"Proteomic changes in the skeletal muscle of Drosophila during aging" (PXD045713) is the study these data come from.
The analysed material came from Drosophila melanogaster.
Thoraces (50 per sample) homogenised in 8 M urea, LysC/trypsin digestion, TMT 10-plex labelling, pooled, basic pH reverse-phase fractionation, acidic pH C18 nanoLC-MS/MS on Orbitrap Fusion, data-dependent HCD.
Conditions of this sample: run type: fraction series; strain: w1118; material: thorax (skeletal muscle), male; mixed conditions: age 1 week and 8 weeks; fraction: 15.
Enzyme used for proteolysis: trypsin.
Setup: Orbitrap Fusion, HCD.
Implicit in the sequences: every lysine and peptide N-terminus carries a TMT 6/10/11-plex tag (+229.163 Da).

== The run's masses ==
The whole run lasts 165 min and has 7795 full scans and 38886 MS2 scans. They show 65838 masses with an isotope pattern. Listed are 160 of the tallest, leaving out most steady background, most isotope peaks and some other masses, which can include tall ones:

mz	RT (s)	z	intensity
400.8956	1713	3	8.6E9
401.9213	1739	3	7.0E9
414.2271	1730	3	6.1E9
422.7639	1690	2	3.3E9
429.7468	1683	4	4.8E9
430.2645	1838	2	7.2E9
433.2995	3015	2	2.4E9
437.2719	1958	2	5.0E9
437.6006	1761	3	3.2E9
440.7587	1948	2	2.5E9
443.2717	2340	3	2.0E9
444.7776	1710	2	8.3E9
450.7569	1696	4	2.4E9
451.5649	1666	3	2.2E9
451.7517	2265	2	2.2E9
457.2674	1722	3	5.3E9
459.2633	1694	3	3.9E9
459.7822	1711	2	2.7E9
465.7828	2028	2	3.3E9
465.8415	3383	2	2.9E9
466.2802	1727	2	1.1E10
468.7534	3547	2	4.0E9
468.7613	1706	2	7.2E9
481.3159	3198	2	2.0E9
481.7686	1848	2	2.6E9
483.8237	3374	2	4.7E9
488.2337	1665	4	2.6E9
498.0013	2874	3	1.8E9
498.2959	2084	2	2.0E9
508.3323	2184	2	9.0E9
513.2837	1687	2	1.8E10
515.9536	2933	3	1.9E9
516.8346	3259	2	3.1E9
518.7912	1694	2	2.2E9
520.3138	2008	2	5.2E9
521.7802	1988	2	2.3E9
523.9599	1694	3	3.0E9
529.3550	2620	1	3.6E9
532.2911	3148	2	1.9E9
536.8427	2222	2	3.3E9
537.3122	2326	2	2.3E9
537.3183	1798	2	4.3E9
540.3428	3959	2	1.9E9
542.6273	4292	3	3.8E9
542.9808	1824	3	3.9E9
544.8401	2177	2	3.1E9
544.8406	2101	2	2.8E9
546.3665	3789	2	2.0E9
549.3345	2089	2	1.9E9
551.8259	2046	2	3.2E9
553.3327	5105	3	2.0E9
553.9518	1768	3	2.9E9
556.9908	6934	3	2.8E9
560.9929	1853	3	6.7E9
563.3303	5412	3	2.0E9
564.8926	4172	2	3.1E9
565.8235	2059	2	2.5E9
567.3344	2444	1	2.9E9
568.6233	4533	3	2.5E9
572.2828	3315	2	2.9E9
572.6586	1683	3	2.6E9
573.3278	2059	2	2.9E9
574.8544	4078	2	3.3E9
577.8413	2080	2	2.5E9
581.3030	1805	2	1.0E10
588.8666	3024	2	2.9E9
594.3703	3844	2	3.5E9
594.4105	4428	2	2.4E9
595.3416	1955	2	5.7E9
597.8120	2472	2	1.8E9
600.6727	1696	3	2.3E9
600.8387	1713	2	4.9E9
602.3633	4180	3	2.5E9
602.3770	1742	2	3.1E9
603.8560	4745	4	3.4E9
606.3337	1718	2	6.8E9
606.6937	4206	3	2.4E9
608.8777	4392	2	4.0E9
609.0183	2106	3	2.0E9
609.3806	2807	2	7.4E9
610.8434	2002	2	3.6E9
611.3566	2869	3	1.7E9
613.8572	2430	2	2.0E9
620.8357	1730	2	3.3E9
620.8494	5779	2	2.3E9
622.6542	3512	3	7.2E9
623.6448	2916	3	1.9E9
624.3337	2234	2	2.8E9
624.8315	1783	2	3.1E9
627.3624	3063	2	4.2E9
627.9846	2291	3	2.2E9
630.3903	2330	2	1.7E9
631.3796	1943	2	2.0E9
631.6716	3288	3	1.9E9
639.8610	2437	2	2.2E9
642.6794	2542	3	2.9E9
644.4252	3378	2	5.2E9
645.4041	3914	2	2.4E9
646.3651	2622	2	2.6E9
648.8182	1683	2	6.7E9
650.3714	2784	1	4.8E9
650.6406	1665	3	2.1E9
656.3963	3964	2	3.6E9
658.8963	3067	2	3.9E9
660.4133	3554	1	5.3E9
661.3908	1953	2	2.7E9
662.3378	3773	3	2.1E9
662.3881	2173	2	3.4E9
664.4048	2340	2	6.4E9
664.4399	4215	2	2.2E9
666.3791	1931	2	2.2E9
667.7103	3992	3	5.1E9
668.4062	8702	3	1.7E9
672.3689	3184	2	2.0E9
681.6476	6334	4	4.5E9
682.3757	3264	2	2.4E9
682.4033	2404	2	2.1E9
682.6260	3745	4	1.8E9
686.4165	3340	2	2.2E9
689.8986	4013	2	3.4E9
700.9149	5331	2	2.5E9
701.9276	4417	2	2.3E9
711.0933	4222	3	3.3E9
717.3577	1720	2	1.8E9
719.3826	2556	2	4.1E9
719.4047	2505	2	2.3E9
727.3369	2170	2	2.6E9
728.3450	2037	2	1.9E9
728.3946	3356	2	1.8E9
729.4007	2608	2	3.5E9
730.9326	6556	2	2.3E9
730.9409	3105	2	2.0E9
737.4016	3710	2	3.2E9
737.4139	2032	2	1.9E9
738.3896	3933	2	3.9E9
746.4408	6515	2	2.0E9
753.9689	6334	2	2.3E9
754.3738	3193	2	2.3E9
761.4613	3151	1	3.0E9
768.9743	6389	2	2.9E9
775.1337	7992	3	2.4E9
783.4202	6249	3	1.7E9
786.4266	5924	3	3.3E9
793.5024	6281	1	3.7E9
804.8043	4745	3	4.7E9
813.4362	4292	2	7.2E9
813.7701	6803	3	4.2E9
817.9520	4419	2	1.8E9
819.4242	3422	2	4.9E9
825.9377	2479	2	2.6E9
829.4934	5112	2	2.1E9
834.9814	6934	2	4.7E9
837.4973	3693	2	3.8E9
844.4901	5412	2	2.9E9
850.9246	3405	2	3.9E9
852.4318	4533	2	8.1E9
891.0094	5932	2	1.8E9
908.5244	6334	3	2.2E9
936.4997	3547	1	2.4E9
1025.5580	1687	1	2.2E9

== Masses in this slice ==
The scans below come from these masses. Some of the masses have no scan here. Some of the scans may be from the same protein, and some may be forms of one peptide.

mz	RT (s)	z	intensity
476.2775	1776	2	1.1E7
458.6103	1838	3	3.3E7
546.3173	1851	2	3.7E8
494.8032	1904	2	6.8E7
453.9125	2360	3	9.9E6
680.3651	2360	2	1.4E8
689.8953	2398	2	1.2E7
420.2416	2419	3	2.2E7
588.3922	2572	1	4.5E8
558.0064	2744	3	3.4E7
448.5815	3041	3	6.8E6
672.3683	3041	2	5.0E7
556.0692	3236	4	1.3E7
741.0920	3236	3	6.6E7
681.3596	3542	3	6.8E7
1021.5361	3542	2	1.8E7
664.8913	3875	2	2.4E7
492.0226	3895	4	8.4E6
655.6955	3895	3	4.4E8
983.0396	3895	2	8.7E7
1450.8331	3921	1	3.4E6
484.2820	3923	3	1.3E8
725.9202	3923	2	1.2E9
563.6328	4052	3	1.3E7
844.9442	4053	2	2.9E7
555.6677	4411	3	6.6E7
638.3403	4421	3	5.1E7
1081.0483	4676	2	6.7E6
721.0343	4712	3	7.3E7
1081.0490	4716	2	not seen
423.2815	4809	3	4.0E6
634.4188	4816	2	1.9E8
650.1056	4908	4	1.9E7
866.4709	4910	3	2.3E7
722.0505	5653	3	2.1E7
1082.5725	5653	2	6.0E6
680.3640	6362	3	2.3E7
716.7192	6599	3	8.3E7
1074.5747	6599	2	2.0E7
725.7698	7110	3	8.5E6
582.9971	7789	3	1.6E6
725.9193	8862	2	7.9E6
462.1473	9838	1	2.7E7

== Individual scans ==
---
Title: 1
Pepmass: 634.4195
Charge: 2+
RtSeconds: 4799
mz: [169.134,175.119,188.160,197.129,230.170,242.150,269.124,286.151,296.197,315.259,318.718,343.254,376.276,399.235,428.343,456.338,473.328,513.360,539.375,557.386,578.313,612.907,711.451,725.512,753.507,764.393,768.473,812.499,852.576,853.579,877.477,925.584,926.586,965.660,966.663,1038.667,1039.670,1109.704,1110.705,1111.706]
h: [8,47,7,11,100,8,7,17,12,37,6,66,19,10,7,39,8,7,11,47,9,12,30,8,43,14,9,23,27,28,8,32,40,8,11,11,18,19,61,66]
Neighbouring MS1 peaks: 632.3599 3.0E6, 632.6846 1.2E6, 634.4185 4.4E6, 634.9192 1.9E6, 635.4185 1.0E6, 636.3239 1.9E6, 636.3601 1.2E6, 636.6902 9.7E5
First choice: LITPVVLQR (near certain, 99%)
Source protein: Small ribosomal subunit protein eS6 (RpS6, P29327)
Fragment matches: whole tag at 230.170; b1 at 343.254; b3 at 557.386; y1 at 175.119; b5 at 753.507; b2 at 456.338; a1 at 315.259; y8 at 925.584; y6 at 711.451; b6 M+1 at 853.579; b6 at 852.576; y7 at 812.499; y2-17 at 286.151; internal PVV at 296.197; internal PV at 197.129; b3-18 at 539.375; y3-17 at 399.235; internal LQ at 242.150; a5 at 725.512; b7 at 965.660; internal PV-28 at 169.134; a2 at 428.343

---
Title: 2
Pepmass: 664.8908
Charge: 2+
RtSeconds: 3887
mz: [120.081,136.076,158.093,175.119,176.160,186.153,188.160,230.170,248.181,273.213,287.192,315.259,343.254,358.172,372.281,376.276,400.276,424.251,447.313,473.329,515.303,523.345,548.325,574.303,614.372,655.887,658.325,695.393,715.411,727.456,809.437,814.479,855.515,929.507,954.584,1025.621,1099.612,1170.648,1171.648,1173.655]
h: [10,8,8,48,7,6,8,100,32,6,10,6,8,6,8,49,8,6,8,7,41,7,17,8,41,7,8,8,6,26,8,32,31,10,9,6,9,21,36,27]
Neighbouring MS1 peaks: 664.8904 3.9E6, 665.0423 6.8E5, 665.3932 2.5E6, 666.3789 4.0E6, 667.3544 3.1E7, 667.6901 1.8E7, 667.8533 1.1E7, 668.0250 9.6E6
First choice: GIDVIQVAER (near certain, 99%)
Source protein: Fasciclin-2 (Fas2, P34082)
Fragment matches: whole tag at 230.170; y1 at 175.119; b4 at 614.372; b3 at 515.303; y7 at 814.479; b6 at 855.515; b5 at 727.456; y8 at 929.507; b1 at 287.192; b7 at 954.584; b2 at 400.276; y1-17 at 158.093; a2 at 372.281; precursor-18^2+ at 655.887; y3-17 at 358.172; y6 at 715.411; b8 at 1025.621

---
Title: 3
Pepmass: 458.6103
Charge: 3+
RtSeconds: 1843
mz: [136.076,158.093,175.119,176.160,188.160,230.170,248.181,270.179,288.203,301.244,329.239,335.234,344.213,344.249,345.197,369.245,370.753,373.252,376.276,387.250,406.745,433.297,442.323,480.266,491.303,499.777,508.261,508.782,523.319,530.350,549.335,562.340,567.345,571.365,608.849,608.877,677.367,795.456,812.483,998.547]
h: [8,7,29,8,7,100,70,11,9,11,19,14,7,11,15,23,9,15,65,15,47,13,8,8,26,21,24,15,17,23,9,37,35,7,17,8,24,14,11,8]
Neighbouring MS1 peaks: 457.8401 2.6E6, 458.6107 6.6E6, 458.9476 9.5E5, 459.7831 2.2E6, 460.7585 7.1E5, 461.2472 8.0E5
First choice: RPTLDADK (near certain, 98%)
Source protein: Protein movement modulator (Motor, Q9W5A5)
Fragment matches: whole tag at 230.170; y1 at 376.276; b5^2+ at 406.745; y3 at 562.340; b3-17 at 567.345; y2 at 491.303; y4 at 677.367; b7^2+ at 499.777; b5-17 at 795.456; b5 at 812.483; b7 at 998.547

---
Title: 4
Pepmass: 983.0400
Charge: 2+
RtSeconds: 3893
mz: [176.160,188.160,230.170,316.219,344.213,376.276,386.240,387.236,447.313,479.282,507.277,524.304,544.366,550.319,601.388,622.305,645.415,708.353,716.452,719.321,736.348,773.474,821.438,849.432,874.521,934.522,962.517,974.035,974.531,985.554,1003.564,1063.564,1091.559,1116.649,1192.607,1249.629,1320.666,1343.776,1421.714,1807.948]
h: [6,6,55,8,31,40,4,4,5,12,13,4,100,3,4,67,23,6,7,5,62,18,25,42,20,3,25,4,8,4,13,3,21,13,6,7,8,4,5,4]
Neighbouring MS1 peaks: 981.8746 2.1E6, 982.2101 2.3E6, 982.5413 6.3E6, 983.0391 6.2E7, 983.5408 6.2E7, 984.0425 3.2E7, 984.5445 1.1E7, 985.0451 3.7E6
First choice: NYDNILETGATPAK (near certain, 99%)
Source protein: Glycine N-methyltransferase (Gnmt, Q9VG42)
Fragment matches: y3 at 544.366; b3 at 622.305; b4 at 736.348; whole tag at 230.170; b5 at 849.432; y1 at 376.276; b1 at 344.213; a5 at 821.438; b6 at 962.517; y4 at 645.415; b7 at 1091.559; y7 at 874.521; y6 at 773.474; y9 at 1116.649; b2 at 507.277; y8 at 1003.564; a2 at 479.282; precursor-17^2+ at 974.531; b10 at 1320.666; a1 at 316.219; y5 at 716.452; b9 at 1249.629; a4 at 708.353; b8 at 1192.607; y2 at 447.313; b4-17 at 719.321; b11 at 1421.714; y11 at 1343.776; precursor-18^2+ at 974.035; y8-18 at 985.554; a7 at 1063.564; a6 at 934.522; y9-17^2+ at 550.319

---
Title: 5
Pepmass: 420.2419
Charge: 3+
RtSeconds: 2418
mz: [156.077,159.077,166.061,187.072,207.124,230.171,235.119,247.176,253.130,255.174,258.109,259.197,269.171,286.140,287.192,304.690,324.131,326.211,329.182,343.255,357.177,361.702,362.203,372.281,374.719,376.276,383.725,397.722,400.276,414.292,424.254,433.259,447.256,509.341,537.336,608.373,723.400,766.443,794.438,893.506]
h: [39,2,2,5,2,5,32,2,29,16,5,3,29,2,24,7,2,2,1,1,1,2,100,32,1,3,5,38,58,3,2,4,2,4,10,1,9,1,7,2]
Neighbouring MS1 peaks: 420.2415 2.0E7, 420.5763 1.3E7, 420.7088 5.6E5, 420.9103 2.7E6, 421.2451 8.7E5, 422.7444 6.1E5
First choice: unknown

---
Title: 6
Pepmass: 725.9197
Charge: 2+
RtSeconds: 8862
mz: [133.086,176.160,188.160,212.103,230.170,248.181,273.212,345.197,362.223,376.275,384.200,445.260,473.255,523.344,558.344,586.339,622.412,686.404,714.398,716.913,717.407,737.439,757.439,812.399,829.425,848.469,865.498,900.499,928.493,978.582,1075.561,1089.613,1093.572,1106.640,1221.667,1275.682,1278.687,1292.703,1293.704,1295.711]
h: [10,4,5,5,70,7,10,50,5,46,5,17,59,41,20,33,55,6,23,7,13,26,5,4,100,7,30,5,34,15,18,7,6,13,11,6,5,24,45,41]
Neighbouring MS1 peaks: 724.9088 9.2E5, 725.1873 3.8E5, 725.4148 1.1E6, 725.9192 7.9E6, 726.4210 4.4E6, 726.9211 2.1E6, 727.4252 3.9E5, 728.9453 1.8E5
First choice: DQIQDVFK (near certain, 99%)
Source protein: Eukaryotic initiation factor 4A (eIF4A, Q02748)
Fragment matches: b5 at 829.425; whole tag at 230.170; b2 at 473.255; y3 at 622.412; b1 at 345.197; y1 at 376.275; y2 at 523.344; b6 at 928.493; b3 at 586.339; y5 at 865.498; y4 at 737.439; b4 at 714.398; a3 at 558.344; b7 at 1075.561; a2 at 445.260; y6 at 978.582; precursor-17^2+ at 717.407; y7 at 1106.640; y5-17 at 848.469; y7-17 at 1089.613; precursor-18^2+ at 716.913; a4 at 686.404; a6 at 900.499; b5-17 at 812.399

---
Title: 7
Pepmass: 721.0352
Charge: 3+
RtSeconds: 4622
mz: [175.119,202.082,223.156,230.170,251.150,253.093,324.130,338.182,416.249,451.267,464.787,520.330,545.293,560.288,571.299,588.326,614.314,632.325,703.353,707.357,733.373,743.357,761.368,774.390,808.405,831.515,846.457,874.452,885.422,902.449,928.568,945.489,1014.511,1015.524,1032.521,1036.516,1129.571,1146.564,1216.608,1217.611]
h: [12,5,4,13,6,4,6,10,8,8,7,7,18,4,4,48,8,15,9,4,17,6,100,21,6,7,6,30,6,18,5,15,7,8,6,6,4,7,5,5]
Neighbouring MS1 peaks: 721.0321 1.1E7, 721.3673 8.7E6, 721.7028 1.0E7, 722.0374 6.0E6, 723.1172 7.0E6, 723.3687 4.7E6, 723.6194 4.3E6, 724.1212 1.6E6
First choice: WESEIASNLQADHLYR (near certain, 99%)
Source protein: NADH dehydrogenase (ubiquinone) 23 kDa subunit (ND-23, Q9VF27)
Fragment matches: b4 at 761.368; y4 at 588.326; b5 at 874.452; y6 at 774.390; y7 at 902.449; b2 at 545.293; a4 at 733.373; b6 at 945.489; b3 at 632.325; whole tag at 230.170; y1 at 175.119; y2 at 338.182; y5 at 703.353; y8 at 1015.524; y3 at 451.267; b1 at 416.249; b3-18 at 614.314; b7-18 at 1014.511; b8 at 1146.564; b7 at 1032.521; y7-17 at 885.422; internal ADH at 324.130; internal HL at 251.150; b4-18 at 743.357; a5 at 846.457; internal SN at 202.082; y10 M+1 at 1217.611; y10 at 1216.608; y9 at 1129.571; internal DH at 253.093; y4-17 at 571.299; internal HL-28 at 223.156

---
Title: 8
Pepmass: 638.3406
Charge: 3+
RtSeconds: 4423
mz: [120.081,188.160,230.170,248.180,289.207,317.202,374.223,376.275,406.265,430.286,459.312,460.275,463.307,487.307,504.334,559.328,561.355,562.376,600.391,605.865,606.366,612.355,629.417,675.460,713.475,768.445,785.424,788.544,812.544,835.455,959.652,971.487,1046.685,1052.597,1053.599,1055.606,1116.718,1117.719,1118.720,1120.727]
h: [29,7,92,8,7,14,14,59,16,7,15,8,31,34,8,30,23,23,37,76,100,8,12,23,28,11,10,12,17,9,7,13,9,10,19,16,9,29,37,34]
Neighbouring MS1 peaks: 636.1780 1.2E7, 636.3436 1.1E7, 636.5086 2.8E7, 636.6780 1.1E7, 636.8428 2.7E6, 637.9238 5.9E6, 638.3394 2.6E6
First choice: SLEPEEGFSFGQK (near certain, 99%)
Source protein: GH02014p (CG6356, Q8MSK7)
Fragment matches: whole tag at 230.170; y1 at 376.275; y2-17 at 487.307; b3 at 559.328; Imm-F at 120.081; y3 at 561.355; b1 at 317.202; b7 at 971.487; b5 at 785.424; y2 at 504.334; b2 at 430.286; a1 at 289.207

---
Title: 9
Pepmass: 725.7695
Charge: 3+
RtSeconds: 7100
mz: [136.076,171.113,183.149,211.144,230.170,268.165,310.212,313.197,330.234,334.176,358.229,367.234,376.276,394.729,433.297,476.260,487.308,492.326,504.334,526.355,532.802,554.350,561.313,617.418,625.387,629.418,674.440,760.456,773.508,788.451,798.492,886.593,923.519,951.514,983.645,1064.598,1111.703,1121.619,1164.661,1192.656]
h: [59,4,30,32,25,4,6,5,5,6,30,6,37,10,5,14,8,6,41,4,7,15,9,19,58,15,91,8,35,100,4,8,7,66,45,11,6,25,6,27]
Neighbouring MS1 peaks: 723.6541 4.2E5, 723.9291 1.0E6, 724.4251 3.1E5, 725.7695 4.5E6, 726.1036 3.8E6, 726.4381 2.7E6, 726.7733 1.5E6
First choice: QPVAYYLGAPLVGLQK (near certain, 99%)
Source protein: GH12831p (CG17837, Q9I7I3)
Fragment matches: b5 at 788.451; y4 at 674.440; b6 at 951.514; Imm-Y at 136.076; b4 at 625.387; y7 at 983.645; y2 at 504.334; y1 at 376.276; y5 at 773.508; internal PL at 211.144; b1 at 358.229; internal PL-28 at 183.149; b9 at 1192.656; b8 at 1121.619; whole tag at 230.170; y3 at 617.418; b3 at 554.350; b7 at 1064.598; y6 at 886.593; a5 at 760.456; y2-17 at 487.308; a6 at 923.519; internal PLVG at 367.234; internal VAY at 334.176; internal PLV at 310.212; y7^2+ at 492.326; y9 at 1111.703; a9 at 1164.661; a1 at 330.234; internal VA at 171.113; a3 at 526.355; internal PVA at 268.165

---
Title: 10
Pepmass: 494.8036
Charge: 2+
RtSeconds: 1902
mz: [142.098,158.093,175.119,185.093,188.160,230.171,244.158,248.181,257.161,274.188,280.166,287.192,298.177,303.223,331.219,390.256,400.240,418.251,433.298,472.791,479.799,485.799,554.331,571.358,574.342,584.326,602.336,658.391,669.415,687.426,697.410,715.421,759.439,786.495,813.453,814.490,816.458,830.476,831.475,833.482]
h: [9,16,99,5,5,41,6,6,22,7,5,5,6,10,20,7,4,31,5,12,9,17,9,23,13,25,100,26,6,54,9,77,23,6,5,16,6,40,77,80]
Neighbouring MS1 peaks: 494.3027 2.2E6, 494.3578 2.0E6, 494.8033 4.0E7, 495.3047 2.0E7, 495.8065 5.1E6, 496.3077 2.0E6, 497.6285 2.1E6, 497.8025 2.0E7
First choice: TSPSIVR (near certain, 98%)
Source protein: FI02859p (CG12338-RA, B5RIJ4)
Fragment matches: b4 at 602.336; y1 at 175.119; b5 at 715.421; a5 at 687.426; whole tag at 230.171; b2 at 418.251; y6 at 658.391; b4-18 at 584.326; y5 at 571.358; y2-17 at 257.161; b1 at 331.219; precursor-18^2+ at 485.799; y1-17 at 158.093; b6 at 814.490; a4 at 574.342; a1 at 303.223; b5-18 at 697.410; y5-17 at 554.331; a2 at 390.256; y2 at 274.188; internal PSI at 298.177; a6 at 786.495; internal SP at 185.093; internal PSI-18 at 280.166; b2-18 at 400.240

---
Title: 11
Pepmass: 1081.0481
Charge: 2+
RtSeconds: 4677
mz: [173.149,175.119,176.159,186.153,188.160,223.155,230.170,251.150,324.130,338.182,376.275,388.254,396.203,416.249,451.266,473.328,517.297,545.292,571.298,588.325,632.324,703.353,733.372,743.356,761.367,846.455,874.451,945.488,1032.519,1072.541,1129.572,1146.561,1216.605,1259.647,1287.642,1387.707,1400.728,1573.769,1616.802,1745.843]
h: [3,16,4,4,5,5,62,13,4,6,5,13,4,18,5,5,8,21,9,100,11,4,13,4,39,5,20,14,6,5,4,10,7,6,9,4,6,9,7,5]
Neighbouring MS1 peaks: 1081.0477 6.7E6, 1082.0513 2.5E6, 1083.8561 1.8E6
Same neutral mass as scan 7, in a different charge state. Recurring here: scan 7's b8, y1, y2, y3, y4, y5, y9 and y10.
First choice: WESEIASNLQADHLYR (near certain, 99%)
Source protein: NADH dehydrogenase (ubiquinone) 23 kDa subunit (ND-23, Q9VF27)
Fragment matches: y4 at 588.325; whole tag at 230.170; b4 at 761.367; b2 at 545.292; b5 at 874.451; b1 at 416.249; y1 at 175.119; b6 at 945.488; a4 at 733.372; internal HL at 251.150; a1 at 388.254; b3 at 632.324; b8 at 1146.561; b12 at 1573.769; y4-17 at 571.298; y11 at 1287.642; a2 at 517.297; y14 at 1616.802; y10 at 1216.605; b7 at 1032.519; y2 at 338.182; y12 at 1400.728; b9 at 1259.647; precursor-17^2+ at 1072.541; y15 at 1745.843; internal HL-28 at 223.155; y3 at 451.266; a5 at 846.455; internal ADH at 324.130; b4-18 at 743.356; y9 at 1129.572; b10 at 1387.707; y5 at 703.353

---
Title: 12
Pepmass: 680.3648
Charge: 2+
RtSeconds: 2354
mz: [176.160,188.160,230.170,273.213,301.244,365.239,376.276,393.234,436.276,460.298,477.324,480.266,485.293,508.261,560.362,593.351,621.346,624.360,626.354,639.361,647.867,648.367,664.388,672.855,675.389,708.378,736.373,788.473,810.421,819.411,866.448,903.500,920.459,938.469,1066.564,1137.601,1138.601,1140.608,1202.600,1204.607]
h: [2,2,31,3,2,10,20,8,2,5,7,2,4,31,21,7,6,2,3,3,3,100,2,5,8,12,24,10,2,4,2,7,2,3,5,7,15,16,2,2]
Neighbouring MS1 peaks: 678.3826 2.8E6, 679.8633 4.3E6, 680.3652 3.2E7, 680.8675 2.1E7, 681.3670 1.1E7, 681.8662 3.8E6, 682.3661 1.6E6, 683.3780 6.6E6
First choice: YDIDM(+15.99)TK (near certain, 99%)
Source protein: NADH dehydrogenase (ubiquinone) 23 kDa subunit (ND-23, Q9VF27)
Fragment matches: precursor-64^2+ at 648.367; whole tag at 230.170; b2 at 508.261; b4 at 736.373; y3-64 at 560.362; y1 at 376.276; a4 at 708.378; y5-64 at 788.473; a1 at 365.239; y4-64 at 675.389; b1 at 393.234; y6-64 at 903.500; y2 at 477.324; a3 at 593.351; b3 at 621.346; y2-17 at 460.298; b5-64 at 819.411; y3 at 624.360; a2 at 480.266; b6-64 at 920.459

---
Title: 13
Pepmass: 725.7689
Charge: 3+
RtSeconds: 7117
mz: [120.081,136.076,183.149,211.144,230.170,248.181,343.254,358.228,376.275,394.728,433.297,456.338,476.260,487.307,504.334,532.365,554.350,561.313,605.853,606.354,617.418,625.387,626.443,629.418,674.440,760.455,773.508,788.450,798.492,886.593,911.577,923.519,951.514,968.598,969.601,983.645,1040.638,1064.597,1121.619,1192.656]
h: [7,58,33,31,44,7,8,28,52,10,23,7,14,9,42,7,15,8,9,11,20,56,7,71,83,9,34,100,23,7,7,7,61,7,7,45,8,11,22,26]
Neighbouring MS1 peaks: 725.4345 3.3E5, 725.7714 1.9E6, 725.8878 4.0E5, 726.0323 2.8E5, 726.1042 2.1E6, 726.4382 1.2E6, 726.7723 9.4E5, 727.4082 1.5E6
The same precursor as scan 9 and at about the same time. Shared peaks include that scan's b9, y1, y2, y3, y4, y5, y6 and y7.
First choice: QPVAYYLGAPLVGLQK (near certain, 99%)
Source protein: GH12831p (CG17837, Q9I7I3)
Fragment matches: b5 at 788.450; y4 at 674.440; b6 at 951.514; Imm-Y at 136.076; b4 at 625.387; y1 at 376.275; y7 at 983.645; whole tag at 230.170; y2 at 504.334; y5 at 773.508; internal PL-28 at 183.149; internal PL at 211.144; b1 at 358.228; b9 at 1192.656; b8 at 1121.619; y3 at 617.418; b3 at 554.350; b7 at 1064.597; y2-17 at 487.307; a5 at 760.455; a6 at 923.519; y6 at 886.593

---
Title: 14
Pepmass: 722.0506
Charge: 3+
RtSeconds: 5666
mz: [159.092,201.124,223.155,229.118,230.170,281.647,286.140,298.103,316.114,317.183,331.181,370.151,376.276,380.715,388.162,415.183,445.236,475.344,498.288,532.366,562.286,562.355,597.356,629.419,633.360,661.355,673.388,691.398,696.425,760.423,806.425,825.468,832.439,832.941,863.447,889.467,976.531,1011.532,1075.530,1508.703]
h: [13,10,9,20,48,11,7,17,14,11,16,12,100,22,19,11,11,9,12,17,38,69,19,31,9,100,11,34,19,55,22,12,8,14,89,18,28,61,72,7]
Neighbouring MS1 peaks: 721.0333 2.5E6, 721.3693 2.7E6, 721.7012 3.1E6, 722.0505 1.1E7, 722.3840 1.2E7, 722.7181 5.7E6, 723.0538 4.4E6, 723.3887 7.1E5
First choice: M(+15.99)GQVVEADILGDEWK (near certain, 99%)
Source protein: Small ribosomal subunit protein eS6 (RpS6, P29327)
Fragment matches: b4 at 661.355; y1 at 376.276; y5 at 863.447; b8 at 1075.530; y2 at 562.355; b8-64 at 1011.532; b5 at 760.423; whole tag at 230.170; b3 at 562.286; y3 at 691.398; y6 at 976.531; y4 at 806.425; internal VE at 229.118; b5-64 at 696.425; b4-64 at 597.356; b6 at 889.467; internal EAD-18 at 298.103; internal EAD at 316.114; Imm-W at 159.092; b6-64 at 825.468; b3-64 at 498.288; internal VEAD at 415.183; y3-18 at 673.388; internal VE-28 at 201.124; a4 at 633.360; internal LGD at 286.140

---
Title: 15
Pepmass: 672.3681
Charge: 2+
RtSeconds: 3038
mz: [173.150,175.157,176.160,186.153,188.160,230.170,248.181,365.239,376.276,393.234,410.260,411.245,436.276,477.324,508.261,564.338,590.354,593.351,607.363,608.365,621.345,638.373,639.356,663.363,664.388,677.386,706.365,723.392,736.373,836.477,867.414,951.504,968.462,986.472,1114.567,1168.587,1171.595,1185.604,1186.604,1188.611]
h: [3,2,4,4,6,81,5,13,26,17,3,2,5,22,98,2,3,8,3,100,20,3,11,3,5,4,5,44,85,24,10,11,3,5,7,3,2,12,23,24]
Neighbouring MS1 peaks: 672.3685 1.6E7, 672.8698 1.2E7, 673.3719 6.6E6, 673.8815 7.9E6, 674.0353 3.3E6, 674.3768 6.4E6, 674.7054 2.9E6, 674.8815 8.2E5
Relative to scan 12, this peptide measures about 15.99 Da lighter. Shared peaks include that scan's b1, b2, b3, b4, y1 and y2. Moved by the same mass: scan 12's y3 to 608.365.
First choice: YDIDMTK (near certain, 99%)
Source protein: NADH dehydrogenase (ubiquinone) 23 kDa subunit (ND-23, Q9VF27)
Fragment matches: y3 at 608.365; b2 at 508.261; b4 at 736.373; whole tag at 230.170; y4 at 723.392; y1 at 376.276; y5 at 836.477; y2 at 477.324; b3 at 621.345; b1 at 393.234; a1 at 365.239; y6 at 951.504; b5 at 867.414; a3 at 593.351; y4-17 at 706.365; b6 at 968.462; precursor-18^2+ at 663.363; y3-18 at 590.354

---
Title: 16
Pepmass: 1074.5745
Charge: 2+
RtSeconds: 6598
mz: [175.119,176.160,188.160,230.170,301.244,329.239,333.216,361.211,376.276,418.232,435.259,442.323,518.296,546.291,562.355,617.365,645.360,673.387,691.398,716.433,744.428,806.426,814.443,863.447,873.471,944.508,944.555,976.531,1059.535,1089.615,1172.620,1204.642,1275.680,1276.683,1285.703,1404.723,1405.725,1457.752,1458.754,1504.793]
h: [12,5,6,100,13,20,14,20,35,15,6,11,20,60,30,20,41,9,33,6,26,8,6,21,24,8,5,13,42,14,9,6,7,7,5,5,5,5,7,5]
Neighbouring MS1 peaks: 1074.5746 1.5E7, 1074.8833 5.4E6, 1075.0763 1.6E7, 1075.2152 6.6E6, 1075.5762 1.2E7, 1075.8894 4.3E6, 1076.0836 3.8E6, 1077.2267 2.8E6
Against scan 14, this peptide measures about 16.00 Da lighter. The peaks in common include that scan's y1, y2, y3, y4, y5 and y6. Moved by the same mass: scan 14's b3 to 546.291, b4 to 645.360, b5 to 744.428, b6 to 873.471, b8 to 1059.535.
First choice: MGQVVEADILGDEWK (near certain, 99%)
Source protein: Small ribosomal subunit protein eS6 (RpS6, P29327)
Fragment matches: whole tag at 230.170; b3 at 546.291; b8 at 1059.535; b4 at 645.360; y1 at 376.276; y3 at 691.398; y2 at 562.355; b5 at 744.428; b6 at 873.471; y5 at 863.447; a3 at 518.296; b1 at 361.211; a4 at 617.365; b2 at 418.232; y7 at 1089.615; a1 at 333.216; y6 at 976.531; b9 at 1172.620; y3-18 at 673.387; b7 at 944.508; y4 at 806.426; b12 M+1 at 1458.754; y9 M+1 at 1276.683; y9 at 1275.680; a5 at 716.433; y8 at 1204.642; y10 M+1 at 1405.725; b12 at 1457.752; b10 at 1285.703; y10 at 1404.723

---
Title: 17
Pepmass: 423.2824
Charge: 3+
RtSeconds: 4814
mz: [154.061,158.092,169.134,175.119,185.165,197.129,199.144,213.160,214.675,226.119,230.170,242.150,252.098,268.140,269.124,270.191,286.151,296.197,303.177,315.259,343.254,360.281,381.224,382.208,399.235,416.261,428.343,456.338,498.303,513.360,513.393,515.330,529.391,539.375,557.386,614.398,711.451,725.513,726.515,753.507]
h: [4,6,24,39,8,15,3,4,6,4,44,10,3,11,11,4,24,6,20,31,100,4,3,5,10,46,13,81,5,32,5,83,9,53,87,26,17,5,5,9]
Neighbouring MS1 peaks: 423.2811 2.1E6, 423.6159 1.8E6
The same neutral mass as scan 1, in a different charge state and at about the same time. The peaks in common include scan 1's b1, b2, b3, b5, y1 and y6.
First choice: LITPVVLQR (near certain, 99%)
Source protein: Small ribosomal subunit protein eS6 (RpS6, P29327)
Fragment matches: b1 at 343.254; b3 at 557.386; y4 at 515.330; b2 at 456.338; b3-18 at 539.375; y3 at 416.261; whole tag at 230.170; y1 at 175.119; a1 at 315.259; y5 at 614.398; internal PV-28 at 169.134; y2-17 at 286.151; y2 at 303.177; y6 at 711.451; internal PV at 197.129; a2 at 428.343; internal LQ at 242.150; y3-17 at 399.235; a3 at 529.391; b5 at 753.507; internal VL-28 at 185.165; internal PVV at 296.197; y1-17 at 158.092; y4-17 at 498.303; a5 at 725.513; internal VL at 213.160; internal VV at 199.144

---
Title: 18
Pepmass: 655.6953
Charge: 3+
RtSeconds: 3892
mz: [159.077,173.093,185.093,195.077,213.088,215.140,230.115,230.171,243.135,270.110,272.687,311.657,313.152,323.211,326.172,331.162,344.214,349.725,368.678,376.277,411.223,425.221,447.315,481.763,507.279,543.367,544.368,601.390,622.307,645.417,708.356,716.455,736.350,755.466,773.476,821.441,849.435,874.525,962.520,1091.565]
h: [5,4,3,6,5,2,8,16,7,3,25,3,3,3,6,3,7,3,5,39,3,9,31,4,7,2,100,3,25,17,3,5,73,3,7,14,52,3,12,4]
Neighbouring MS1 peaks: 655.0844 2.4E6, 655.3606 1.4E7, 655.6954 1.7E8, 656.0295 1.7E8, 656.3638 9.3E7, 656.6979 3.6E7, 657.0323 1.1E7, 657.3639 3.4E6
Same neutral mass as scan 4, in a different charge state and at about the same time. Shared peaks include that scan's b7, y1, y2, y3, y4, y5, y6 and y7.
First choice: NYDNILETGATPAK (near certain, 99%)
Source protein: Glycine N-methyltransferase (Gnmt, Q9VG42)
Fragment matches: y3 at 544.368; b4 at 736.350; b5 at 849.435; y1 at 376.277; y2 at 447.315; y3^2+ at 272.687; b3 at 622.307; y4 at 645.417; whole tag at 230.171; a5 at 821.441; b6 at 962.520; internal TGA at 230.115; b1 at 344.214; internal LE at 243.135; b2 at 507.279; y6 at 773.476; internal TG at 159.077; y5 at 716.455; b7 at 1091.565; internal AT at 173.093; y7 at 874.525; a4 at 708.356; y5-18^2+ at 349.725; internal TGAT at 331.162; y6-18 at 755.466; y4^2+ at 323.211; internal LE-28 at 215.140

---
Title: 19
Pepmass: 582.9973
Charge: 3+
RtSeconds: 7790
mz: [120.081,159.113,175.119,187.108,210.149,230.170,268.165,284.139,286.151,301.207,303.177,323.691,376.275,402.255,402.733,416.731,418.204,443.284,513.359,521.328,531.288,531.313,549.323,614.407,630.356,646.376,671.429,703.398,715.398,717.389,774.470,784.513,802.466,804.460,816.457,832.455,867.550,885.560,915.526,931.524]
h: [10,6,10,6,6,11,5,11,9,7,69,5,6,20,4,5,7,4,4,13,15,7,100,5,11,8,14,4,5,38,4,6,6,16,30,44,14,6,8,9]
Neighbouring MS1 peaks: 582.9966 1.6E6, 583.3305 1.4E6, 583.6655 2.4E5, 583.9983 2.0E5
First choice: ATFPWVVSVLDQR (near certain, 99%)
Source protein: SD22430p (Dmel\CG4259, Q9VQ75)
Fragment matches: b3 at 549.323; y2 at 303.177; b5 at 832.455; y6 at 717.389; y7 at 816.457; b2 at 402.255; a5 at 804.460; y4 at 531.288; a3 at 521.328; y5 at 630.356; internal PW at 284.139; whole tag at 230.170; Imm-F at 120.081; y1 at 175.119; y2-17 at 286.151; b6 at 931.524; y8 at 915.526; b4 at 646.376; b3-18 at 531.313; y3 at 418.204; b1 at 301.207; internal VS-28 at 159.113; internal VS at 187.108

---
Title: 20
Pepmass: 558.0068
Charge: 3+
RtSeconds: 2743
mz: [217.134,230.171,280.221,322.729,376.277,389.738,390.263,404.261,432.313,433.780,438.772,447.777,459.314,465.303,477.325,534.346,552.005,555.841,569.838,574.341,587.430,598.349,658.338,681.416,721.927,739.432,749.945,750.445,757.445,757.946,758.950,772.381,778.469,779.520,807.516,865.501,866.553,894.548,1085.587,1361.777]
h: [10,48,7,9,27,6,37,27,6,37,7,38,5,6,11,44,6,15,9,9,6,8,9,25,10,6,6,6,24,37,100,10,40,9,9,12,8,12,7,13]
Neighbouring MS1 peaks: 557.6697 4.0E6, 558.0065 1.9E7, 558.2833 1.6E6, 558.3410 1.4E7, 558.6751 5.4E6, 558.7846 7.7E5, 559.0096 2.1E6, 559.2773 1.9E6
First choice: KGYSPFGTK (near certain, 99%)
Source protein: Probable NADH dehydrogenase [ubiquinone] iron-sulfur protein 7, mitochondrial (ND-20, Q9VXK7)
Fragment matches: whole tag at 230.171; y3 at 534.346; y5 at 778.469; b4^2+ at 447.777; y1 at 376.277; b3^2+ at 404.261; y4 at 681.416; y6 at 865.501; b4 at 894.548; y2 at 477.325; b6^2+ at 569.838; b3 at 807.516; b2^2+ at 322.729; a3 at 779.520; a4 at 866.553; b7^2+ at 598.349; y8 at 1085.587; b4-18^2+ at 438.772; b1 at 587.430; precursor-18^3+ at 552.005; y5^2+ at 389.738; y2-18 at 459.314

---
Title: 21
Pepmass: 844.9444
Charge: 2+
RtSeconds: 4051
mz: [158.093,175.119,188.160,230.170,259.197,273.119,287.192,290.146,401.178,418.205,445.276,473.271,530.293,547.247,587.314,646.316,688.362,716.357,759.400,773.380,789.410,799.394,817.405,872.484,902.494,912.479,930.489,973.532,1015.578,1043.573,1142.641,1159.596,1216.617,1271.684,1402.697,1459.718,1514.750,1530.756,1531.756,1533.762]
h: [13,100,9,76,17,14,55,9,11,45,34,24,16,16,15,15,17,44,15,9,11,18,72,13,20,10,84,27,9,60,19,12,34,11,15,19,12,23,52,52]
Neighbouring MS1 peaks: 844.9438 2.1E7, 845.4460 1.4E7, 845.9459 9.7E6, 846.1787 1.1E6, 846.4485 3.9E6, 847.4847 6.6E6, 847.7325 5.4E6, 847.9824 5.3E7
First choice: GWGGETLLVEQDR (near certain, 99%)
Source protein: RE39339p (Pdpr, Q8MQN6)
Fragment matches: y1 at 175.119; b7 at 930.489; whole tag at 230.170; b6 at 817.405; b8 at 1043.573; b1 at 287.192; y3 at 418.205; b5 at 716.357; y11 at 1216.617; a2 at 445.276; y8 at 973.532; b2 at 473.271; a7 at 902.494; b9 at 1142.641; b6-18 at 799.394; a5 at 688.362; a1 at 259.197; b3 at 530.293; y4 at 547.247; y5 at 646.316; y12 at 1402.697; y6 at 759.400; b4 at 587.314; y2-17 at 273.119; y1-17 at 158.093; y7 at 872.484; y10 at 1159.596; y3-17 at 401.178; b10 at 1271.684; a6 at 789.410; b7-18 at 912.479; y2 at 290.146; a8 at 1015.578

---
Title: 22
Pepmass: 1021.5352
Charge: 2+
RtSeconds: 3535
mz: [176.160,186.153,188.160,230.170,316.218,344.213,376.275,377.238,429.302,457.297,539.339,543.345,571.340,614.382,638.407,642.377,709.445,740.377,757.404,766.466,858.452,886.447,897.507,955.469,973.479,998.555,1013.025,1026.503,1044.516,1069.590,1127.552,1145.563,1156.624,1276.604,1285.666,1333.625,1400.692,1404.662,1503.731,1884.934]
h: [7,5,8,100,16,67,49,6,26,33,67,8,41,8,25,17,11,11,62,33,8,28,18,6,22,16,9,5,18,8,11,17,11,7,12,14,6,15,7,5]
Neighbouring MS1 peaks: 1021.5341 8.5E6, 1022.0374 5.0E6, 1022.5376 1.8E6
First choice: NLNADESATMGAVYK (near certain, 99%)
Source protein: Hypoxia up-regulated protein 1 (Grp170, O46067)
Fragment matches: whole tag at 230.170; y2 at 539.339; b1 at 344.213; b5 at 757.404; y1 at 376.275; b3 at 571.340; b2 at 457.297; y5 at 766.466; b6 at 886.447; a2 at 429.302; y3 at 638.407; b7 at 973.479; b8 at 1044.516; y6 at 897.507; b4 at 642.377; b9 at 1145.563; a1 at 316.218; y7 at 998.555; b12 at 1404.662; b11 at 1333.625; y10 at 1285.666; b9-18 at 1127.552; y4 at 709.445; y9 at 1156.624; b5-17 at 740.377; precursor-17^2+ at 1013.025; a6 at 858.452; y8 at 1069.590; a3 at 543.345; a4 at 614.382; b13 at 1503.731; b10 at 1276.604; b7-18 at 955.469; y11 at 1400.692; b8-18 at 1026.503

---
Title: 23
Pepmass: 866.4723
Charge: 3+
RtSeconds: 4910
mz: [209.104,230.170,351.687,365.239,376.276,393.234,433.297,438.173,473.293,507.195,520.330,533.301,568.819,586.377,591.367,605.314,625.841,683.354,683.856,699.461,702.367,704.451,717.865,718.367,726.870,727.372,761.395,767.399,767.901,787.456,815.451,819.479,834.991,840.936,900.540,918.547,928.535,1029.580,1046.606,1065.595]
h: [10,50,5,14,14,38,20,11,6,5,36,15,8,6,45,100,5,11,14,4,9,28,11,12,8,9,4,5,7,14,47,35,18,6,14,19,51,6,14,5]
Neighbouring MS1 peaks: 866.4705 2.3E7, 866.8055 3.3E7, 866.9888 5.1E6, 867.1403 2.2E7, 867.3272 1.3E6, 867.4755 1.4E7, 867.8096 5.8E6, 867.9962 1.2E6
First choice: YPDPLIHANDSVQVDIASGK (near certain, 99%)
Source protein: Small ribosomal subunit protein eS4 (RpS4, P41042)
Fragment matches: b3 at 605.314; b6 at 928.535; whole tag at 230.170; b5 at 815.451; y4 at 591.367; b1 at 393.234; y3 at 520.330; y6 at 819.479; y5 at 704.451; y2 at 433.297; y7 at 918.547; b7^2+ at 533.301; a5 at 787.456; y1 at 376.276; y7-18 at 900.540; y8 at 1046.606; a1 at 365.239; b10^2+ M+1 at 683.856; b11-18^2+ M+1 at 718.367; b11-18^2+ at 717.865; b10^2+ at 683.354; internal HAND at 438.173; internal HA at 209.104; b4 at 702.367; b11^2+ M+1 at 727.372; b8^2+ at 568.819; b11^2+ at 726.870; b12-18^2+ M+1 at 767.901; y8-17 at 1029.580; b12-18^2+ at 767.399; b7 at 1065.595; b9^2+ at 625.841

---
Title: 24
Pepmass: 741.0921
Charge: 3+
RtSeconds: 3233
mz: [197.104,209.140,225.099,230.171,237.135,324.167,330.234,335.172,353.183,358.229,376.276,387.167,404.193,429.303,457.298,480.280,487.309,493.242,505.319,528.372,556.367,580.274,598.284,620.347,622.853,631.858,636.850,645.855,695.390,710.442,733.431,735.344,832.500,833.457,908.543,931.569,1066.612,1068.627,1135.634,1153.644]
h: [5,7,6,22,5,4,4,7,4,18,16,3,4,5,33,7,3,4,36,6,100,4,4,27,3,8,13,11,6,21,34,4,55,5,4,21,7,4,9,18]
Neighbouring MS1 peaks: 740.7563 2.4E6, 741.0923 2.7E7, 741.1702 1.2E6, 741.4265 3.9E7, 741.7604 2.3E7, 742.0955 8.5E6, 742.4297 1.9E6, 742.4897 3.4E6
First choice: QVVPGPTSASHVVIDEK (near certain, 99%)
Source protein: Uncharacterized protein, isoform C (Pripl4, Q9VYM7)
Fragment matches: b3 at 556.367; y5 at 832.500; y2 at 505.319; y4 at 733.431; b2 at 457.298; y3 at 620.347; whole tag at 230.171; y6 at 931.569; b5 at 710.442; b10 at 1153.644; b1 at 358.229; y1 at 376.276; b11-18^2+ at 636.850; b11^2+ at 645.855; b10-18 at 1135.634; b9 at 1066.612; internal HV-28 at 209.140; internal SH at 225.099; b12^2+ at 695.390; a3 at 528.372; internal HV at 237.135; internal SH-28 at 197.104; a2 at 429.303; y14^2+ at 833.457; internal SHV at 324.167; internal PGPT at 353.183; y7 at 1068.627; a1 at 330.234; b7 at 908.543; y2-18 at 487.309

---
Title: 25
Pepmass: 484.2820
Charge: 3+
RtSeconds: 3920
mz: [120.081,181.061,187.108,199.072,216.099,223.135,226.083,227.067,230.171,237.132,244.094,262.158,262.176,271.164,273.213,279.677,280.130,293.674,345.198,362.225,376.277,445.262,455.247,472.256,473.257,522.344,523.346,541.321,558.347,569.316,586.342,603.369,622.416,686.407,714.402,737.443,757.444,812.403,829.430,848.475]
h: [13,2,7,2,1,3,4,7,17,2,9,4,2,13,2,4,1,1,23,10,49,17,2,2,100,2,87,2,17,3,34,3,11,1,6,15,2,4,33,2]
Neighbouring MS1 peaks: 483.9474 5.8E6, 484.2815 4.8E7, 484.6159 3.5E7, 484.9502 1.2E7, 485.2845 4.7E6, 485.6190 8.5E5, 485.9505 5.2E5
Same neutral mass as scan 6, at another charge, but 82 min earlier. Shared peaks include that scan's b2, b3, b4, b5, y1, y2, y3 and y4.
First choice: DQIQDVFK (near certain, 99%)
Source protein: Eukaryotic initiation factor 4A (eIF4A, Q02748)
Fragment matches: b2 at 473.257; y2 at 523.346; y1 at 376.277; b3 at 586.342; b5 at 829.430; b1 at 345.198; a3 at 558.347; a2 at 445.262; whole tag at 230.171; y4 at 737.443; Imm-F at 120.081; y3 at 622.416; internal QD at 244.094; b4 at 714.402; b5-17 at 812.403; b3-17 at 569.316; b2-18 at 455.247; y2^2+ at 262.176; y5-17 at 848.475; a4 at 686.407; internal QD-28 at 216.099

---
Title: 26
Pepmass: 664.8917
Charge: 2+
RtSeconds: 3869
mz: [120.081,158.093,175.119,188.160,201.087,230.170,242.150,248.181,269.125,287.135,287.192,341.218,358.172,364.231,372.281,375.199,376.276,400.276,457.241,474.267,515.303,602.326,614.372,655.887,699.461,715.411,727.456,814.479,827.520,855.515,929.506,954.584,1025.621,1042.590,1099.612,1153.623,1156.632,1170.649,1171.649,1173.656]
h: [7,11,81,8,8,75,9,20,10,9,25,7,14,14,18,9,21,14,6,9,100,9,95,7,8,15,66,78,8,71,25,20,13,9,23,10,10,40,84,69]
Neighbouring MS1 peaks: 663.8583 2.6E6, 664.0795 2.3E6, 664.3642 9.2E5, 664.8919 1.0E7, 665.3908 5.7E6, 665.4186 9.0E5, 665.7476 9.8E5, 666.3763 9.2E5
Same precursor as scan 2 and at about the same time. The peaks in common include scan 2's b5, b6, b7, b8, y1, y6, y7 and y8.
First choice: GIDVIQVAER (near certain, 99%)
Source protein: Fasciclin-2 (Fas2, P34082)
Fragment matches: b3 at 515.303; b4 at 614.372; y1 at 175.119; y7 at 814.479; whole tag at 230.170; b6 at 855.515; b5 at 727.456; y8 at 929.506; b1 at 287.192; b7 at 954.584; a2 at 372.281; y6 at 715.411; b2 at 400.276; y3-17 at 358.172; b8 at 1025.621; y1-17 at 158.093; y5 at 602.326; y2-17 at 287.135; y9 at 1042.590; internal IQ at 242.150; y4 at 474.267; y3 at 375.199; a6 at 827.520; internal AE at 201.087; a5 at 699.461; precursor-18^2+ at 655.887; internal VIQ at 341.218; y4-17 at 457.241

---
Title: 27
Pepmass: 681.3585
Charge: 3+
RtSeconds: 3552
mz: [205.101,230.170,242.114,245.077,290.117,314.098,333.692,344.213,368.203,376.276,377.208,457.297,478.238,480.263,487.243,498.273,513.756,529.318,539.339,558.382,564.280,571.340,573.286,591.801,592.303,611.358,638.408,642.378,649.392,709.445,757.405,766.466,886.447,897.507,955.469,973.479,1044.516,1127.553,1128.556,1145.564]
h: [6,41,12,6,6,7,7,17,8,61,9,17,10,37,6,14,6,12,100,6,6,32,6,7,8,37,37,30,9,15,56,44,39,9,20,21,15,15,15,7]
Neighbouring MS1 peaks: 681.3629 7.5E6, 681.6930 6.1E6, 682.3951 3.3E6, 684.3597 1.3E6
Same neutral mass as scan 22, at another charge and at about the same time. Recurring here: scan 22's b8, b9, y1, y2, y3, y4, y5 and y6.
First choice: NLNADESATMGAVYK (near certain, 99%)
Source protein: Hypoxia up-regulated protein 1 (Grp170, O46067)
Fragment matches: y2 at 539.339; y1 at 376.276; b5 at 757.405; y5 at 766.466; whole tag at 230.170; b6 at 886.447; y3 at 638.408; b3 at 571.340; b4 at 642.378; b7 at 973.479; b7-18 at 955.469; b2 at 457.297; b1 at 344.213; b9-18 M+1 at 1128.556; b8 at 1044.516; b9-18 at 1127.553; y4 at 709.445; y6 at 897.507; b9 at 1145.564; internal DE at 245.077; internal TMG at 290.117

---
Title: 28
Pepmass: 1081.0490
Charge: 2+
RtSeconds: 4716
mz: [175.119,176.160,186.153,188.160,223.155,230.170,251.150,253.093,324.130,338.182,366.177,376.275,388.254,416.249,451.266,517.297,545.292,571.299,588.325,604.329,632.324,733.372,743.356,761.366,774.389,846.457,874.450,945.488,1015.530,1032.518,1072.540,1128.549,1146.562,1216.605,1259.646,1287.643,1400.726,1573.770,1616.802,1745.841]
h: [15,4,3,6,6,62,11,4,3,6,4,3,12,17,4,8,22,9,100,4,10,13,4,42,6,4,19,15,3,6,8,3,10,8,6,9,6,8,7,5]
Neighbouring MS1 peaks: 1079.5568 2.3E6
The same neutral mass as scan 7, at another charge, but 2 min later. Recurring here: scan 7's b8, y1, y2, y3, y4, y6, y8 and y10.
First choice: WESEIASNLQADHLYR (near certain, 99%)
Source protein: NADH dehydrogenase (ubiquinone) 23 kDa subunit (ND-23, Q9VF27)
Fragment matches: y4 at 588.325; whole tag at 230.170; b4 at 761.366; b2 at 545.292; b5 at 874.450; b1 at 416.249; b6 at 945.488; y1 at 175.119; a4 at 733.372; a1 at 388.254; internal HL at 251.150; b8 at 1146.562; b3 at 632.324; y11 at 1287.643; y4-17 at 571.299; b12 at 1573.770; a2 at 517.297; precursor-17^2+ at 1072.540; y10 at 1216.605; y14 at 1616.802; y12 at 1400.726; internal HL-28 at 223.155; b7 at 1032.518; y2 at 338.182; b9 at 1259.646; y6 at 774.389; y15 at 1745.841; a5 at 846.457; internal DH at 253.093; y3 at 451.266; internal DHL at 366.177; b4-18 at 743.356; a3 at 604.329; b8-18 at 1128.549; y8 at 1015.530; internal ADH at 324.130

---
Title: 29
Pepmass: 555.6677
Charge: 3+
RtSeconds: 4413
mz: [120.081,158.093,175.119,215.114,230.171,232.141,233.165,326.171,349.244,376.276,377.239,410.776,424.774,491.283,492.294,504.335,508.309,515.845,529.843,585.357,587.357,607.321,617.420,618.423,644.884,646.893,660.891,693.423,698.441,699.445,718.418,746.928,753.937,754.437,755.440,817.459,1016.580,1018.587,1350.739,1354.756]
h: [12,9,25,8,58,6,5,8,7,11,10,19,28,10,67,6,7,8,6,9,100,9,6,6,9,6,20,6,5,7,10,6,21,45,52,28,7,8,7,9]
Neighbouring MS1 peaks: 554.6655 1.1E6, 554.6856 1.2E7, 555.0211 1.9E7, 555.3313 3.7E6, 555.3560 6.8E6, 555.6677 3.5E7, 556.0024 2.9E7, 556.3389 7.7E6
First choice: FNKPIDFIGR (near certain, 99%)
Source protein: RE39339p (Pdpr, Q8MQN6)
Fragment matches: b6^2+ at 587.357; y4 at 492.294; whole tag at 230.171; b3^2+ at 424.774; y7 at 817.459; y1 at 175.119; b7^2+ at 660.891; Imm-F at 120.081; b1 at 377.239; b2 at 491.283; y5 at 607.321; y9^2+ at 644.884; y1-17 at 158.093; internal PID at 326.171; y2-17 at 215.114; a1 at 349.244; y2 at 232.141; b5^2+ at 529.843

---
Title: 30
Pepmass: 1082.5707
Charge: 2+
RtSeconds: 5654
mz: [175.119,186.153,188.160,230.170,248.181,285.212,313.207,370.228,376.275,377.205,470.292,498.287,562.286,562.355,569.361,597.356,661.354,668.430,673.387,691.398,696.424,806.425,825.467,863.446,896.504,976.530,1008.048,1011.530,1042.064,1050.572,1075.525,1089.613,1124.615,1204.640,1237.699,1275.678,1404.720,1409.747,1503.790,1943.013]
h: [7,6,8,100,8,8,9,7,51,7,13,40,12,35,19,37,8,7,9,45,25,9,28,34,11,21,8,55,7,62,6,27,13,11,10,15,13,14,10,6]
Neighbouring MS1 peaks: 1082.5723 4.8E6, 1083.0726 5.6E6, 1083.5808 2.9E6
Same neutral mass as scan 14, at another charge and at about the same time. Shared peaks include that scan's b4, b8, y1, y2, y3, y4, y5 and y6.
First choice: M(+15.99)GQVVEADILGDEWK (near certain, 99%)
Source protein: Small ribosomal subunit protein eS6 (RpS6, P29327)
Fragment matches: whole tag at 230.170; precursor-64^2+ at 1050.572; b8-64 at 1011.530; y1 at 376.275; y3 at 691.398; b3-64 at 498.287; b4-64 at 597.356; y2 at 562.355; y5 at 863.446; b6-64 at 825.467; y7 at 1089.613; b5-64 at 696.424; y6 at 976.530; y9 at 1275.678; b12-64 at 1409.747; b9-64 at 1124.615; y10 at 1404.720; b3 at 562.286; b7-64 at 896.504; y8 at 1204.640; y11 at 1503.790; b10-64 at 1237.699; y3-18 at 673.387; y4 at 806.425; b4 at 661.354; b2-64 at 370.228; b1 at 377.205; b8 at 1075.525

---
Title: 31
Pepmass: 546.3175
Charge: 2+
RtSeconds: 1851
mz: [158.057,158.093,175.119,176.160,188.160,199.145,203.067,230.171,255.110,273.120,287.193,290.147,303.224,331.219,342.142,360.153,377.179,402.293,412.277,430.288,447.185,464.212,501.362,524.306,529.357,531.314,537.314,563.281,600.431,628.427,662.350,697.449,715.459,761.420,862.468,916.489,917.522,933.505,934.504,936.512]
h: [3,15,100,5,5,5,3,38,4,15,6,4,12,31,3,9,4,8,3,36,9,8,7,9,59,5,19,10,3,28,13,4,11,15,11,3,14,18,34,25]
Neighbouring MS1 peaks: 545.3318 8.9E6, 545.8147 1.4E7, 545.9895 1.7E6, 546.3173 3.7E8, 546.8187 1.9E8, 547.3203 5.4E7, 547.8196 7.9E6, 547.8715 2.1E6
First choice: TVVVSSDR (near certain, 99%)
Source protein: Sideroflexin-2 (Sfxn2, Q9VVW3)
Fragment matches: y1 at 175.119; b3 at 529.357; whole tag at 230.171; b2 at 430.288; b1 at 331.219; b4 at 628.427; precursor-18^2+ at 537.314; y2-17 at 273.120; y1-17 at 158.093; y7 at 761.420; b7 at 917.522; y6 at 662.350; a1 at 303.224; b5 at 715.459; y5 at 563.281; y3-17 at 360.153; y4-17 at 447.185; y4 at 464.212; a2 at 402.293; a3 at 501.362; internal VV at 199.145; b5-18 at 697.449; y2 at 290.147; y3 at 377.179; b2-18 at 412.277; internal SD at 203.067; a4 at 600.431

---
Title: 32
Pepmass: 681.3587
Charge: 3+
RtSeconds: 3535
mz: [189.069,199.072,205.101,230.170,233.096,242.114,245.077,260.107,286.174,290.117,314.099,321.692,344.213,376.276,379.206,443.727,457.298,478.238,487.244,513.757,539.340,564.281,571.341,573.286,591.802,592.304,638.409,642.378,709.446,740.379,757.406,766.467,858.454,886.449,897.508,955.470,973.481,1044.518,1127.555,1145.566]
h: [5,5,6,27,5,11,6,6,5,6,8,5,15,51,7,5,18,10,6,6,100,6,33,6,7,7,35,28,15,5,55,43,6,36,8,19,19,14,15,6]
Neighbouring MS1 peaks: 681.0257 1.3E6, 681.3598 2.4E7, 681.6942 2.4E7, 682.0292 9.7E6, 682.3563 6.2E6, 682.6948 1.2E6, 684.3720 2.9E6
Same precursor as scan 27 and at about the same time. Shared peaks include scan 27's b8, b9, y1, y2, y3, y4, y5 and y6.
First choice: NLNADESATMGAVYK (near certain, 99%)
Source protein: Hypoxia up-regulated protein 1 (Grp170, O46067)
Fragment matches: y2 at 539.340; b5 at 757.406; y1 at 376.276; y5 at 766.467; b6 at 886.449; y3 at 638.409; b3 at 571.341; b4 at 642.378; whole tag at 230.170; b7 at 973.481; b7-18 at 955.470; b2 at 457.298; y4 at 709.446; b9-18 at 1127.555; b1 at 344.213; b8 at 1044.518; y6 at 897.508; internal DE at 245.077; internal TMG at 290.117; a6 at 858.454; internal TM-28 at 205.101; b9 at 1145.566; internal MGA at 260.107; internal MG at 189.069; internal TM at 233.096; b5-17 at 740.379

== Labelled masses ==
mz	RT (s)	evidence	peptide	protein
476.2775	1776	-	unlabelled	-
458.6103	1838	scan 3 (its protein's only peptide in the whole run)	RPTLDADK	Motor (rests on one peptide)
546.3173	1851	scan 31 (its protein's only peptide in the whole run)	TVVVSSDR	Sfxn2 (rests on one peptide)
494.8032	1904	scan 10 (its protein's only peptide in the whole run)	TSPSIVR	FI02859p (B5RIJ4) (rests on one peptide)
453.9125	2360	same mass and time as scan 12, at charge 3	YDIDM(+15.99)TK	ND-23
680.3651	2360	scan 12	YDIDM(+15.99)TK	ND-23
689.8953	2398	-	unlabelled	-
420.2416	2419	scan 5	unlabelled	-
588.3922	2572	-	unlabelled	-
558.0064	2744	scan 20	KGYSPFGTK	ND-20
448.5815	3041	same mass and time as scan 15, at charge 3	YDIDMTK	ND-23
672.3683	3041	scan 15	YDIDMTK	ND-23
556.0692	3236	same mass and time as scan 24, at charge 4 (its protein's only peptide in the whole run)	QVVPGPTSASHVVIDEK	Pripl4 (rests on one peptide)
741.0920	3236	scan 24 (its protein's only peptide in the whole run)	QVVPGPTSASHVVIDEK	Pripl4 (rests on one peptide)
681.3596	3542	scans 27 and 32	NLNADESATMGAVYK	Grp170
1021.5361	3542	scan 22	NLNADESATMGAVYK	Grp170
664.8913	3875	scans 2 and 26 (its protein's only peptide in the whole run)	GIDVIQVAER	Fas2 (rests on one peptide)
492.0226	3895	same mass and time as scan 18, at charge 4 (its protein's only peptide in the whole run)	NYDNILETGATPAK	Gnmt (rests on one peptide)
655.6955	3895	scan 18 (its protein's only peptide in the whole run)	NYDNILETGATPAK	Gnmt (rests on one peptide)
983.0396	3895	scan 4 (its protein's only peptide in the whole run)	NYDNILETGATPAK	Gnmt (rests on one peptide)
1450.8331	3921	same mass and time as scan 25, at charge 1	DQIQDVFK	eIF4A
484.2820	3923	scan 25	DQIQDVFK	eIF4A
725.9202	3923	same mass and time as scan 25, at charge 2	DQIQDVFK	eIF4A
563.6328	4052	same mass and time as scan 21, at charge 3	GWGGETLLVEQDR	Pdpr
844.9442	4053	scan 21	GWGGETLLVEQDR	Pdpr
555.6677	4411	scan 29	FNKPIDFIGR	Pdpr
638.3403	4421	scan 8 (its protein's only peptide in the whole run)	SLEPEEGFSFGQK	GH02014p (Q8MSK7) (rests on one peptide)
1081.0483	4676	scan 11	WESEIASNLQADHLYR	ND-23
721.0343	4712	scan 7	WESEIASNLQADHLYR	ND-23
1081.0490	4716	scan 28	WESEIASNLQADHLYR	ND-23
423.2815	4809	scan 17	LITPVVLQR	RpS6
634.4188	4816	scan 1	LITPVVLQR	RpS6
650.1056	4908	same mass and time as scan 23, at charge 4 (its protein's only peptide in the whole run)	YPDPLIHANDSVQVDIASGK	RpS4 (rests on one peptide)
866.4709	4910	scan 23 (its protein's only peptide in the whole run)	YPDPLIHANDSVQVDIASGK	RpS4 (rests on one peptide)
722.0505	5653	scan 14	M(+15.99)GQVVEADILGDEWK	RpS6
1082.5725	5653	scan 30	M(+15.99)GQVVEADILGDEWK	RpS6
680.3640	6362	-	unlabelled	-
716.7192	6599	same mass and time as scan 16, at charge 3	MGQVVEADILGDEWK	RpS6
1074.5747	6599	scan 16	MGQVVEADILGDEWK	RpS6
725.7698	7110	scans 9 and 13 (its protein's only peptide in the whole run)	QPVAYYLGAPLVGLQK	GH12831p (Q9I7I3) (rests on one peptide)
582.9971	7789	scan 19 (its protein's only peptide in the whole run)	ATFPWVVSVLDQR	SD22430p (Q9VQ75) (rests on one peptide)
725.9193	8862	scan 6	DQIQDVFK	eIF4A
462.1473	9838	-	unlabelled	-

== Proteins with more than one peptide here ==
- Scans 1, 14, 16, 17 and 30: 2 peptides of Small ribosomal subunit protein eS6 (RpS6, P29327). These scans cover residues 32-46 and 180-188 of its 248 residues.
- Scans 7, 11, 12, 15 and 28: 2 peptides of NADH dehydrogenase (ubiquinone) 23 kDa subunit (ND-23, Q9VF27). These scans cover residues 150-156 and 202-217 of its 217 residues.
- Scans 21 and 29: 2 peptides of RE39339p (Pdpr, Q8MQN6). These scans cover residues 91-103 and 778-787 of its 939 residues.